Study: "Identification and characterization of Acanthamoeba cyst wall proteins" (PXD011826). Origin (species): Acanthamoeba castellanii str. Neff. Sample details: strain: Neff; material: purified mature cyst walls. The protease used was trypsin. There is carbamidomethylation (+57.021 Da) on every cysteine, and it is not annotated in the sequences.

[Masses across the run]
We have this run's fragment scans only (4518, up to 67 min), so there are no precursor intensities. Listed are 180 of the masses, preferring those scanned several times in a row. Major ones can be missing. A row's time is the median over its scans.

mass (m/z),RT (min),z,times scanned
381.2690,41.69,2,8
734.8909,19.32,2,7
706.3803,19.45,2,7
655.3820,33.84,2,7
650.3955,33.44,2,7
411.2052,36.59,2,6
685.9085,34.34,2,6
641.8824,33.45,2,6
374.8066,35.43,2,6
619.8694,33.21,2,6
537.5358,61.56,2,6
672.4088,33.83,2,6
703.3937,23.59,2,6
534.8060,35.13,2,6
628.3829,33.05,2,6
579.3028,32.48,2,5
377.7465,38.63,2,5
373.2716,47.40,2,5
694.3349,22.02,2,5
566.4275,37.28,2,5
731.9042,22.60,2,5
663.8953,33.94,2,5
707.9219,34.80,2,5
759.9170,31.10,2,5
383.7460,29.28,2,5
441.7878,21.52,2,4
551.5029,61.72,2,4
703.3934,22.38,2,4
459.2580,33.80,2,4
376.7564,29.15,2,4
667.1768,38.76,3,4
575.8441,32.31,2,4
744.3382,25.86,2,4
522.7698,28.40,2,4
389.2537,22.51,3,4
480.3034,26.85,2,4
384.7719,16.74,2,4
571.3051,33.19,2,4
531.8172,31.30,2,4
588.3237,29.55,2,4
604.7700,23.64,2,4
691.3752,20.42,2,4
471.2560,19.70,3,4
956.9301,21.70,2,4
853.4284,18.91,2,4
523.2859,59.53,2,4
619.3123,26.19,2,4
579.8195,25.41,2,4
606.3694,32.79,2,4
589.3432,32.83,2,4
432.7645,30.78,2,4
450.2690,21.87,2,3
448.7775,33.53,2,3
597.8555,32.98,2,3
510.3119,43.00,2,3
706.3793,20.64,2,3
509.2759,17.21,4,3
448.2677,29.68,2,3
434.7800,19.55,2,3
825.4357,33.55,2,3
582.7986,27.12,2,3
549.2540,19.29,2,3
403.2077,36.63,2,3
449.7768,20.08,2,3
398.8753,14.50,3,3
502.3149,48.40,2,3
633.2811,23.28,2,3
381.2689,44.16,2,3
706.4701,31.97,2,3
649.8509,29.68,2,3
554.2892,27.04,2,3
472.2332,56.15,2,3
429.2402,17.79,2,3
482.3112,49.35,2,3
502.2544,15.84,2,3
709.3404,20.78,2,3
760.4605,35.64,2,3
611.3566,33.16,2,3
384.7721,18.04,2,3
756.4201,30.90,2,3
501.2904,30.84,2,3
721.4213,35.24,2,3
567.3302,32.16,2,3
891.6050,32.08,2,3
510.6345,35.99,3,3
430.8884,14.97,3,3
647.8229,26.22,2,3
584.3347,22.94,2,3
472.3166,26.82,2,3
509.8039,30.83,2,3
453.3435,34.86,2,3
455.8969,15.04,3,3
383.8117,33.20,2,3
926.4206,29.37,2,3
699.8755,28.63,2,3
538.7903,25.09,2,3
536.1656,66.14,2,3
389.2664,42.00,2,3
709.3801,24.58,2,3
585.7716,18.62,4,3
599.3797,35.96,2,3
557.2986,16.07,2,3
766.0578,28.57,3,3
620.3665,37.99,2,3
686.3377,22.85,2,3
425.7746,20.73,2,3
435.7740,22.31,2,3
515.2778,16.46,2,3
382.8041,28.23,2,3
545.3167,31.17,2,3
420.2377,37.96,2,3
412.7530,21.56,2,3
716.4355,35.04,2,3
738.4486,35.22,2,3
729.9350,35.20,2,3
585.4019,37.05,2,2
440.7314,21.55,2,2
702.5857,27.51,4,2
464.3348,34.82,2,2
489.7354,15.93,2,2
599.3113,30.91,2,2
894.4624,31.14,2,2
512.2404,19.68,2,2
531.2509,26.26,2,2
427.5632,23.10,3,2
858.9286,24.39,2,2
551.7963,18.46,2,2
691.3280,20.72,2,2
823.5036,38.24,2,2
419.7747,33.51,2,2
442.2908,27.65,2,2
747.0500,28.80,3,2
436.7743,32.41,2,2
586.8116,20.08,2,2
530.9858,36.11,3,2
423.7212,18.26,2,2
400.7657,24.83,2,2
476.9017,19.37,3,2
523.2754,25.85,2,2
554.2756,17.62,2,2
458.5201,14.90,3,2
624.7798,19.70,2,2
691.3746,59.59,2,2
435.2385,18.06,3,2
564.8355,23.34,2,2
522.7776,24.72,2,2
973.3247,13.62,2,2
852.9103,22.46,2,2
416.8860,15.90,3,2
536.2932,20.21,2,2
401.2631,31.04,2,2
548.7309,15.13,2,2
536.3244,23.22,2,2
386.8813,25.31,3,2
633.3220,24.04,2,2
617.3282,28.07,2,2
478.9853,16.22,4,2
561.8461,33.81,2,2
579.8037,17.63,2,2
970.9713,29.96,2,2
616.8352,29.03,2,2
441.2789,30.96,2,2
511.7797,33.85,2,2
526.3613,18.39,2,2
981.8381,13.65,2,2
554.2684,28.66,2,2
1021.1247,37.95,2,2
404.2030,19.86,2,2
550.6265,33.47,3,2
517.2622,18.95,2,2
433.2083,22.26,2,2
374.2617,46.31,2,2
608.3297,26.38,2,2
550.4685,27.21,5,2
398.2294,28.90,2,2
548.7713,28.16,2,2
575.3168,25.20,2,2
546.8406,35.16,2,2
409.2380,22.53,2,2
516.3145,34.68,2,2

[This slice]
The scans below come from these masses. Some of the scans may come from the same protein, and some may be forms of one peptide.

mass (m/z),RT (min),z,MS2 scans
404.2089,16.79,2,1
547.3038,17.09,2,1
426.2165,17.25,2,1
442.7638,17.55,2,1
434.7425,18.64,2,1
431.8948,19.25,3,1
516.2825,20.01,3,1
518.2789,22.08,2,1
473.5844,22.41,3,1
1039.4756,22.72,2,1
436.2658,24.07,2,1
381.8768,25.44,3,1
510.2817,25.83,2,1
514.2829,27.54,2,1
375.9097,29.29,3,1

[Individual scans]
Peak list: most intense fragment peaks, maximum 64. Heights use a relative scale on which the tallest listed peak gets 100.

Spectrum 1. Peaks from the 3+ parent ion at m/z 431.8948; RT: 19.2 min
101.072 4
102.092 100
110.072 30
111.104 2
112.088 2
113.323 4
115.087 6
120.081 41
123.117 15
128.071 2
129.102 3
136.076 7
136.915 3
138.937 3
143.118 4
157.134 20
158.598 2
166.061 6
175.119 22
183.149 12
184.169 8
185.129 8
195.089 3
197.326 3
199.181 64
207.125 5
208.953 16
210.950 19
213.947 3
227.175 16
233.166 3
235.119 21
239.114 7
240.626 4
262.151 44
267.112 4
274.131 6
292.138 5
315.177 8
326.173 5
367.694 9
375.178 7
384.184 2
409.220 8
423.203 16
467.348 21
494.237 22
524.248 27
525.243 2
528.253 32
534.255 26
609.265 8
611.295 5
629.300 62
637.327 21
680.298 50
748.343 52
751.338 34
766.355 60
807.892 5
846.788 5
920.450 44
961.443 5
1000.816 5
Ion assignments:
  175.119 y1
  262.151 y2
  528.253 y4
  629.300 y5
  766.355 y6
  534.255 y9^2
  227.175 b2
  611.295 y5-18
  748.343 y6-18
  423.203 y7-18^2
  199.181 a2
  207.125 int. PH-28
  235.119 int. PH
  239.114 int. HT
  292.138 int. GPH
  110.072 immonium H
  112.088 immonium R-17
  120.081 immonium F
Best hit: LLFGPHTHESR
Reliability: 99%
From: Arp2/3 complex 34 kDa subunit (ACA1_066000, L8GWZ2)

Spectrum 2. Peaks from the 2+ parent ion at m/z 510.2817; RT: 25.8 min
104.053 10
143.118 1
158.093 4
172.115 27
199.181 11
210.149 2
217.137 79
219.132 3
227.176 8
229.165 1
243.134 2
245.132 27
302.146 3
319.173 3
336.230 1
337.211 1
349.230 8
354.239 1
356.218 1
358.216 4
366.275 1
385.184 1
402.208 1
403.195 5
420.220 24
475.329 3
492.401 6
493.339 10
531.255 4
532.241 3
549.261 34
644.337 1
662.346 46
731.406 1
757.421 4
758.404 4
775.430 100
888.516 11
Ion assignments:
  319.173 y3
  420.220 y4
  549.261 y5
  662.346 y6
  775.430 y7
  888.516 y8
  245.132 b2
  358.216 b3
  758.404 b7
  158.093 y1-17
  302.146 y3-17
  402.208 y4-18
  403.195 y4-17
  531.255 y5-18
  532.241 y5-17
  644.337 y6-18
  757.421 y7-18
  217.137 a2
  199.181 int. IL-28
  227.176 int. IL
  243.134 int. LE
  356.218 int. LLE
  104.053 immonium M
Best hit: MILLETGSR
Reliability: 99%
From: Arp2/3 complex 34 kDa subunit (ACA1_066000, L8GWZ2)

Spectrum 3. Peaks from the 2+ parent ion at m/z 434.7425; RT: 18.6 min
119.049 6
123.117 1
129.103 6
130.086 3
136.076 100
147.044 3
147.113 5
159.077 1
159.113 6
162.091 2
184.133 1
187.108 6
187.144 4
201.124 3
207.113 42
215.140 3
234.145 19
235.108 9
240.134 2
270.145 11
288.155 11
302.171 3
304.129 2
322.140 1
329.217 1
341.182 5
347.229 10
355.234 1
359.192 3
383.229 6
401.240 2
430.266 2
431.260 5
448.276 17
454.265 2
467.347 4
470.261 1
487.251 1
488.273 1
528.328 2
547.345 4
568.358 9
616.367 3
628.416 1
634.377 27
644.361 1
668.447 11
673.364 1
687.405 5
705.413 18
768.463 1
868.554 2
Ion assignments:
  147.113 y1
  234.145 y2
  347.229 y3
  448.276 y4
  547.345 y5
  634.377 y6
  705.413 y7
  235.108 b2
  322.140 b3
  129.103 y1-18
  130.086 y1-17
  329.217 y3-18
  430.266 y4-18
  616.367 y6-18
  687.405 y7-18
  304.129 b3-18
  207.113 a2
  159.077 int. AS
  159.113 int. SV-28
  187.108 int. SV
  187.144 int. TL-28
  201.124 int. VT
  215.140 int. TL
  270.145 int. SVT-18
  288.155 int. SVT
  302.171 int. TLS
  359.192 int. ASVT
  401.240 int. SVTL
  136.076 immonium Y
Best hit: YASVTLSK
Reliability: 99%
From: Right handed beta helix domain-containing protein (ACA1_153260, L8HFV3)

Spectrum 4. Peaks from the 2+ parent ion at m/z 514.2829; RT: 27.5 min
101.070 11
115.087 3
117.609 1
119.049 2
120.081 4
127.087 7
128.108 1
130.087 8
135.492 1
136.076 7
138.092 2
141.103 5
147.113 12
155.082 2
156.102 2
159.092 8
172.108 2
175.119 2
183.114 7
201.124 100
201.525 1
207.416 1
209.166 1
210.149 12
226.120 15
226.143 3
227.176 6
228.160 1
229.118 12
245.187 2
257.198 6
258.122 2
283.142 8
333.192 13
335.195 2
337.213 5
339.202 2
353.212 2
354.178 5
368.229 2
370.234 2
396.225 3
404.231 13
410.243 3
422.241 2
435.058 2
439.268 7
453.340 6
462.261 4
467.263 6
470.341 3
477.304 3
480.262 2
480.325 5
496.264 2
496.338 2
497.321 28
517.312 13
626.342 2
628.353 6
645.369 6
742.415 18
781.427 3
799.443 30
Ion assignments:
  147.113 y1
  333.192 y2
  404.231 y3
  517.312 y4
  645.369 y5
  742.415 y6
  799.443 y7
  229.118 b2
  130.087 y1-17
  628.353 y5-17
  201.124 a2
  127.087 int. GP-28
  155.082 int. GP
  226.120 int. PQ
  258.122 int. AW
  283.142 int. GPQ
  339.202 int. PQI
  396.225 int. LGPQ
  101.070 immonium Q
  159.092 immonium W
Best hit: DLGPQIAWK
Reliability: 99%
From: very-long-chain enoyl-CoA reductase (ACA1_079010, L8GUP0)

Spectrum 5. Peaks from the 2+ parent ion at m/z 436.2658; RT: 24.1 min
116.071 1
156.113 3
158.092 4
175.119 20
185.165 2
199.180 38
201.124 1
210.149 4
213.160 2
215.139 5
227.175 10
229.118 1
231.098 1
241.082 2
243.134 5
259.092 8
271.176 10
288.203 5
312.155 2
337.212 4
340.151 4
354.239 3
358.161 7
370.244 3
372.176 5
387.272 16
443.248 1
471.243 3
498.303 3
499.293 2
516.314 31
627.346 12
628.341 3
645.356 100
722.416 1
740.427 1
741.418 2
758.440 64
Ion assignments:
  175.119 y1
  288.203 y2
  387.272 y3
  516.314 y4
  645.356 y5
  758.440 y6
  227.175 b2
  158.092 y1-17
  271.176 y2-17
  370.244 y3-17
  498.303 y4-18
  627.346 y5-18
  740.427 y6-18
  741.418 y6-17
  199.180 a2
  185.165 int. VI-28
  201.124 int. EV-28
  213.160 int. VI
  215.139 int. LE-28
  229.118 int. EV
  231.098 int. EE-28
  241.082 int. EE-18
  243.134 int. LE
  259.092 int. EE
  340.151 int. EEV-18
  358.161 int. EEV
  372.176 int. LEE
  471.243 int. LEEV
Best hit: ILEEVIR
Reliability: 99%
From: Arp2/3 complex 34 kDa subunit (ACA1_066000, L8GWZ2)

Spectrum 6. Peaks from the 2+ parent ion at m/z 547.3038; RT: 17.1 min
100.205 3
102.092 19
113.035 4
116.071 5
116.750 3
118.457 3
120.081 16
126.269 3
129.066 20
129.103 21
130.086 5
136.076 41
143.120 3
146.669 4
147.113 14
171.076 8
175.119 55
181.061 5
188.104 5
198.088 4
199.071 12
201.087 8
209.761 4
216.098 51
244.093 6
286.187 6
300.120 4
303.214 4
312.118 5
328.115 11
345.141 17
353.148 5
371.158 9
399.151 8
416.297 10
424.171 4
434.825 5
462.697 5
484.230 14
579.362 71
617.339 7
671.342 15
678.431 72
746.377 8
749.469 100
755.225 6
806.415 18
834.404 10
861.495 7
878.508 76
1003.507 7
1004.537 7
Ion assignments:
  175.119 y1
  303.214 y2
  416.297 y3
  579.362 y4
  678.431 y5
  749.469 y6
  878.508 y7
  216.098 b2
  345.141 b3
  286.187 y2-17
  198.088 b2-18
  199.071 b2-17
  328.115 b3-17
  399.151 b4-17
  188.104 a2
  201.087 int. EA
  244.093 int. NE
  136.076 immonium Y
Best hit: TNEAVYLKR
Reliability: 99%
From: Arp2/3 complex 34 kDa subunit (ACA1_066000, L8GWZ2)

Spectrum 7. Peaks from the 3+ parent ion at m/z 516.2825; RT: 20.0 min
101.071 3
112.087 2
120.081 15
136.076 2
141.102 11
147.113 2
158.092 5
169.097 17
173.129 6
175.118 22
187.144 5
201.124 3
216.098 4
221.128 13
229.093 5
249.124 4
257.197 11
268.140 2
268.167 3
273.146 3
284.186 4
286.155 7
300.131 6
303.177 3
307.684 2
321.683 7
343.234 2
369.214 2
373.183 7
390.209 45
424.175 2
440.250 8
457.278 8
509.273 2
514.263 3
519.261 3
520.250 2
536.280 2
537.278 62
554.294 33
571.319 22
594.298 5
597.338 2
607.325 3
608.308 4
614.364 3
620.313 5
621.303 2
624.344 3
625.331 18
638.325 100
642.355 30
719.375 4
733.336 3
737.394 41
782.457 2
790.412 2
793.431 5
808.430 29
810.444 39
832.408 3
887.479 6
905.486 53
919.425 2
Ion assignments:
  175.118 y1
  303.177 y2
  390.209 y3
  537.278 y4
  638.325 y5
  737.394 y6
  808.430 y7
  905.486 y8
  343.234 b3
  457.278 b4
  571.319 b5
  642.355 b6
  321.683 b6^2
  810.444 b8
  158.092 y1-17
  286.155 y2-17
  373.183 y3-17
  519.261 y4-18
  520.250 y4-17
  620.313 y5-18
  621.303 y5-17
  719.375 y6-18
  790.412 y7-18
  887.479 y8-18
  594.298 y11-17^2
  440.250 b4-17
  554.294 b5-17
  624.344 b6-18
  625.331 b6-17
  614.364 a6
  141.102 int. AP-28
  169.097 int. AP
  173.129 int. VT-28
  201.124 int. VT
  216.098 int. SQ
  221.128 int. TF-28
  229.093 int. NN
  249.124 int. TF
  268.167 int. PAV
  300.131 int. NNA
  369.214 int. PAVT
  101.071 immonium Q
  112.087 immonium R-17
  120.081 immonium F
Best hit: KTINNAPAVTFSQR
Reliability: 99%
From: Arp2/3 complex 34 kDa subunit (ACA1_066000, L8GWZ2)

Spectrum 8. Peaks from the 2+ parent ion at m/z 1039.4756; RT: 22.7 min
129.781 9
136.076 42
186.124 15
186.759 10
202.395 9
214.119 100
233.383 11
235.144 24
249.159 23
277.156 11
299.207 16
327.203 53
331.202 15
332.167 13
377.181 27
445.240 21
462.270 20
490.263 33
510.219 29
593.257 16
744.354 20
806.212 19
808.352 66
Ion assignments:
  510.219 y4
  214.119 b3
  327.203 b4
  490.263 b5
  593.257 y5-64
  808.352 y7-64
  186.124 a3
  299.207 a4
  462.270 a5
  249.159 int. LY-28
  277.156 int. LY
  136.076 immonium Y
Best hit: GGVLYVESGSASVSQM[Oxidation]SM[Oxidation]EK
Reliability: 60%
From: Right handed beta helix domain-containing protein (ACA1_153260, L8HFV3), if the peptide is right

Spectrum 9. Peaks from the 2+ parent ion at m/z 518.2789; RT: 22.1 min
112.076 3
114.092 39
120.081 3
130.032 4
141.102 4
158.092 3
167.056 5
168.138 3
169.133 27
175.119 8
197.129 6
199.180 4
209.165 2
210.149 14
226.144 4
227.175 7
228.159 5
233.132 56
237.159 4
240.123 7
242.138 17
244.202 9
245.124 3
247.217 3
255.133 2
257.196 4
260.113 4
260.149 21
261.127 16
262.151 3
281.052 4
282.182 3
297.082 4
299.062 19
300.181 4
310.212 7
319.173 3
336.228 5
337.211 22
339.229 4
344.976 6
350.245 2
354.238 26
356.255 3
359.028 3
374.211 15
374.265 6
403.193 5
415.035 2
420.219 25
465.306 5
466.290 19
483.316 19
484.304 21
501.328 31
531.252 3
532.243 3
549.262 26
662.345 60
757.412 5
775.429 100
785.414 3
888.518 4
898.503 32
Relative to scan 2, this peptide measures about 15.99 Da heavier. The peaks in common include that scan's y3, y4, y5, y6, y7 and y8. Shifted by that mass: that scan's b2 to 261.127, b3 to 374.211.
Ion assignments:
  175.119 y1
  262.151 y2
  319.173 y3
  420.219 y4
  549.262 y5
  662.345 y6
  775.429 y7
  888.518 y8
  261.127 b2
  374.211 b3
  158.092 y1-17
  245.124 y2-17
  403.193 y4-17
  531.252 y5-18
  757.412 y7-18
  197.129 b2-64
  310.212 b3-64
  233.132 a2
  199.180 int. IL-28
  227.175 int. IL
Best hit: M[Oxidation]ILLETGSR
Reliability: 99%
From: Arp2/3 complex 34 kDa subunit (ACA1_066000, L8GWZ2)

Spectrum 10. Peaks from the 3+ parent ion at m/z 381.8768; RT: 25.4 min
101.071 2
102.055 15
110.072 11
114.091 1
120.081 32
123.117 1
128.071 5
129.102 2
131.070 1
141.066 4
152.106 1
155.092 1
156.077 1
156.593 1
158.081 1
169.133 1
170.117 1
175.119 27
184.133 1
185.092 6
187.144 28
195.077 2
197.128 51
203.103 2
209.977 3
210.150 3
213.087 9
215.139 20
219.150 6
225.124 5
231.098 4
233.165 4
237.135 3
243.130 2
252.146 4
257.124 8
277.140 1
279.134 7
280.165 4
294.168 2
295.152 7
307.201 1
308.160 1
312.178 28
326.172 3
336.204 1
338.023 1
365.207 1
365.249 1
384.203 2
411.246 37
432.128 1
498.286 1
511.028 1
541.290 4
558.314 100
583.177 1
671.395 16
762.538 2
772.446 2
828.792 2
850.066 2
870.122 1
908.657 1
Ion assignments:
  175.119 y1
  312.178 y2
  156.593 y2^2
  411.246 y3
  558.314 y4
  671.395 y5
  336.204 y5^2
  772.446 y6
  294.168 y2-18
  295.152 y2-17
  541.290 y4-17
  225.124 b2-18
  102.055 a1
  215.139 a2
  203.103 int. ET-28
  213.087 int. ET-18
  231.098 int. ET
  237.135 int. VH
  384.203 int. FVH
  110.072 immonium H
  120.081 immonium F
Best hit: ELETIFVHR
Reliability: 99%
From: very-long-chain enoyl-CoA reductase (ACA1_079010, L8GUP0)

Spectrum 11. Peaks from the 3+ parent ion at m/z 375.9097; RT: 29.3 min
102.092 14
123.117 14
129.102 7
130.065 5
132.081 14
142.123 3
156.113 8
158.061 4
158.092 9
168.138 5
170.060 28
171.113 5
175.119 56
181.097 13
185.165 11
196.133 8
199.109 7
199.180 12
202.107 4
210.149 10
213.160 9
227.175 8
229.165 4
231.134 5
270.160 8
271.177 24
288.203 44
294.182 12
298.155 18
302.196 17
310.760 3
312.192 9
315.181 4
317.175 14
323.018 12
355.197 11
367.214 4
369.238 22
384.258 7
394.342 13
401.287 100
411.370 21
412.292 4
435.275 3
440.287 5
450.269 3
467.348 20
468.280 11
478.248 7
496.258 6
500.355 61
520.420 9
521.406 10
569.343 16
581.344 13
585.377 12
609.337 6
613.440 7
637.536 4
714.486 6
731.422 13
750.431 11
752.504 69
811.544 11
Ion assignments:
  175.119 y1
  288.203 y2
  401.287 y3
  500.355 y4
  613.440 y5
  714.486 y6
  811.544 y7
  315.181 b2
  158.092 b2^2
  271.177 y2-17
  384.258 y3-17
  298.155 b2-17
  496.258 b4-17
  609.337 b5-17
  294.182 int. PTL-18
  312.192 int. PTL
  440.287 int. KPTL
Best hit: WKPTLVLLR
Reliability: 99%
From: Actin-related protein 2/3 complex subunit (ACA1_373890, L8GH55)

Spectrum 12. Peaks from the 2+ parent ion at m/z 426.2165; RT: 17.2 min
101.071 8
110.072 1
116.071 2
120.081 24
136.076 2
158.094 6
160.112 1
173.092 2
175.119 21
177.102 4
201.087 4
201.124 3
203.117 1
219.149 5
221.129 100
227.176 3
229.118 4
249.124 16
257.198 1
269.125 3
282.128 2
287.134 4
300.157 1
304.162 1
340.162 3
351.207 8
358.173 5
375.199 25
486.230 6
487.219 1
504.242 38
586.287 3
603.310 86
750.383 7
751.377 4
Ion assignments:
  175.119 y1
  304.162 y2
  375.199 y3
  504.242 y4
  603.310 y5
  750.383 y6
  249.124 b2
  158.094 y1-17
  287.134 y2-17
  358.173 y3-17
  486.230 y4-18
  487.219 y4-17
  586.287 y5-17
  221.129 a2
  173.092 int. EA-28
  201.087 int. EA
  201.124 int. VE-28
  229.118 int. VE
  300.157 int. VEA
  120.081 immonium F
Best hit: TFVEAER
Reliability: 99%
From: F-ATPase gamma subunit (ACA1_314000, L8GG83)

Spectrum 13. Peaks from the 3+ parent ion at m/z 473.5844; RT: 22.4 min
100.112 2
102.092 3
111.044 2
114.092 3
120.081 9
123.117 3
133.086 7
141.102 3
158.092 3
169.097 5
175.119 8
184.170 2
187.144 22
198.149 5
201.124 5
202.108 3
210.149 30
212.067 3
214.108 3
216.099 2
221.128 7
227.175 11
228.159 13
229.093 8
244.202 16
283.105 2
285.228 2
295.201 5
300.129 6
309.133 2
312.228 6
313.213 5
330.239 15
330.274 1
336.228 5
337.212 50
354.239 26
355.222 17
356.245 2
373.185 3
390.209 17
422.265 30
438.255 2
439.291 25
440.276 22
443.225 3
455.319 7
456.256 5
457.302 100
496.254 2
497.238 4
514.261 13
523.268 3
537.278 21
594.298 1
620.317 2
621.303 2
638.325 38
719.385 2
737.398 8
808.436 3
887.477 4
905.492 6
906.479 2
Compared with scan 7, the neutral mass is about 128.09 Da lighter. Recurring here: scan 7's y1, y3, y4, y5, y6, y7 and y8. Moved by the same mass: that scan's b5 to 443.225 (b4 here), b6 to 514.261 (b5 here).
Ion assignments:
  175.119 y1
  390.209 y3
  537.278 y4
  638.325 y5
  737.398 y6
  808.436 y7
  905.492 y8
  443.225 b4
  514.261 b5
  158.092 y1-17
  373.185 y3-17
  620.317 y5-18
  621.303 y5-17
  719.385 y6-18
  887.477 y8-18
  496.254 b5-18
  497.238 b5-17
  187.144 a2
  300.129 int. NNA
  120.081 immonium F
Best hit: TINNAPAVTFSQR
Reliability: 99%
From: Arp2/3 complex 34 kDa subunit (ACA1_066000, L8GWZ2)

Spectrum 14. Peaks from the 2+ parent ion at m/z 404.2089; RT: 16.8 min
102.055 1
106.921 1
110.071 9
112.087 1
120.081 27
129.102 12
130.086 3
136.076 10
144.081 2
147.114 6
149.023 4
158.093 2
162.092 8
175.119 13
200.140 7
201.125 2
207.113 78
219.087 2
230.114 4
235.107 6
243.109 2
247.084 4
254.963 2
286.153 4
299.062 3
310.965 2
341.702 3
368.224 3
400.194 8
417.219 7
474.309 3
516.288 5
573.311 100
Ion assignments:
  175.119 y1
  417.219 y3
  516.288 y4
  573.311 y5
  235.107 b2
  158.093 y1-17
  286.153 y2-17
  400.194 y3-17
  207.113 a2
  243.109 int. NQ
  112.087 immonium R-17
  120.081 immonium F
Best hit: SFGVNQR
Reliability: 65%
From: Choice-of-anchor A domain-containing protein (ACA1_261530, L8GG75), if the peptide is right

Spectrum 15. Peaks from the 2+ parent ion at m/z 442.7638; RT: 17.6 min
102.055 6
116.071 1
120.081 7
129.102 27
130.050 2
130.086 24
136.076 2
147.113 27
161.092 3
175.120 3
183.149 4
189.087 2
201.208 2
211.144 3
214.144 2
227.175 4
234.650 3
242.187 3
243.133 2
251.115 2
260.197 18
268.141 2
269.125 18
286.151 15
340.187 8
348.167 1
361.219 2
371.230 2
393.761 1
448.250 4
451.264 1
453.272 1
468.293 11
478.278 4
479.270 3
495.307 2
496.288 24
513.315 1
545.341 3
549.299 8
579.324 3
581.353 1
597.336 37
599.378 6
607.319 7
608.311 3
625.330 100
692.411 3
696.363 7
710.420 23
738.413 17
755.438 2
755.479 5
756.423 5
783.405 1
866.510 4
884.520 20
Ion assignments:
  147.113 y1
  260.197 y2
  599.378 y5
  755.479 y6
  286.151 b2
  496.288 b4
  625.330 b5
  738.413 b6
  129.102 y1-18
  130.086 y1-17
  242.187 y2-18
  371.230 y3-18
  268.141 b2-18
  269.125 b2-17
  478.278 b4-18
  607.319 b5-18
  102.055 a1
  468.293 a4
  597.336 a5
  710.420 a6
  884.520 parent
  183.149 int. PL-28
  211.144 int. PL
  243.133 int. LE
  340.187 int. PLE
  453.272 int. PLEL
Best hit: ERPLELK
Reliability: 95%
From: Arp2/3 complex 34 kDa subunit (ACA1_066000, L8GWZ2)

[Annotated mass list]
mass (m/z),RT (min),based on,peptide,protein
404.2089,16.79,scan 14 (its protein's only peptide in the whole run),SFGVNQR (uncertain),"Choice-of-anchor A domain-containing protein (L8GG75), if the peptide is right (rests on one peptide)"
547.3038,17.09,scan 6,TNEAVYLKR,Arp2/3 complex 34 kDa subunit (L8GWZ2)
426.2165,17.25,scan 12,TFVEAER,F-ATPase gamma subunit (L8GG83)
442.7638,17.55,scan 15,ERPLELK,Arp2/3 complex 34 kDa subunit (L8GWZ2)
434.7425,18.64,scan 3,YASVTLSK,Right handed beta helix domain-containing protein (L8HFV3)
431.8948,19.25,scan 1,LLFGPHTHESR,Arp2/3 complex 34 kDa subunit (L8GWZ2)
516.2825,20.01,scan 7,KTINNAPAVTFSQR,Arp2/3 complex 34 kDa subunit (L8GWZ2)
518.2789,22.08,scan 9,M[Oxidation]ILLETGSR,Arp2/3 complex 34 kDa subunit (L8GWZ2)
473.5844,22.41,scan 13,TINNAPAVTFSQR,Arp2/3 complex 34 kDa subunit (L8GWZ2)
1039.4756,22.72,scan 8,GGVLYVESGSASVSQM[Oxidation]SM[Oxidation]EK (uncertain),"Right handed beta helix domain-containing protein (L8HFV3), if the peptide is right"
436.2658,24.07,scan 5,ILEEVIR,Arp2/3 complex 34 kDa subunit (L8GWZ2)
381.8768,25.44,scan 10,ELETIFVHR,very-long-chain enoyl-CoA reductase (L8GUP0)
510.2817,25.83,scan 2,MILLETGSR,Arp2/3 complex 34 kDa subunit (L8GWZ2)
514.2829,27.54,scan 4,DLGPQIAWK,very-long-chain enoyl-CoA reductase (L8GUP0)
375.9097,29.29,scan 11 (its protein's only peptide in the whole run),WKPTLVLLR,Actin-related protein 2/3 complex subunit (L8GH55) (rests on one peptide)

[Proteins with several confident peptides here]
- Scans 1, 2, 5, 6, 7, 9, 13 and 15: 7 peptides of Arp2/3 complex 34 kDa subunit (ACA1_066000, L8GWZ2). These scans cover residues 1-16, 140-148, 182-202 and 219-229 of its 293 residues.
- Scans 4 and 10: 2 peptides of very-long-chain enoyl-CoA reductase (ACA1_079010, L8GUP0). These scans cover residues 81-89 and 140-148 of its 298 residues.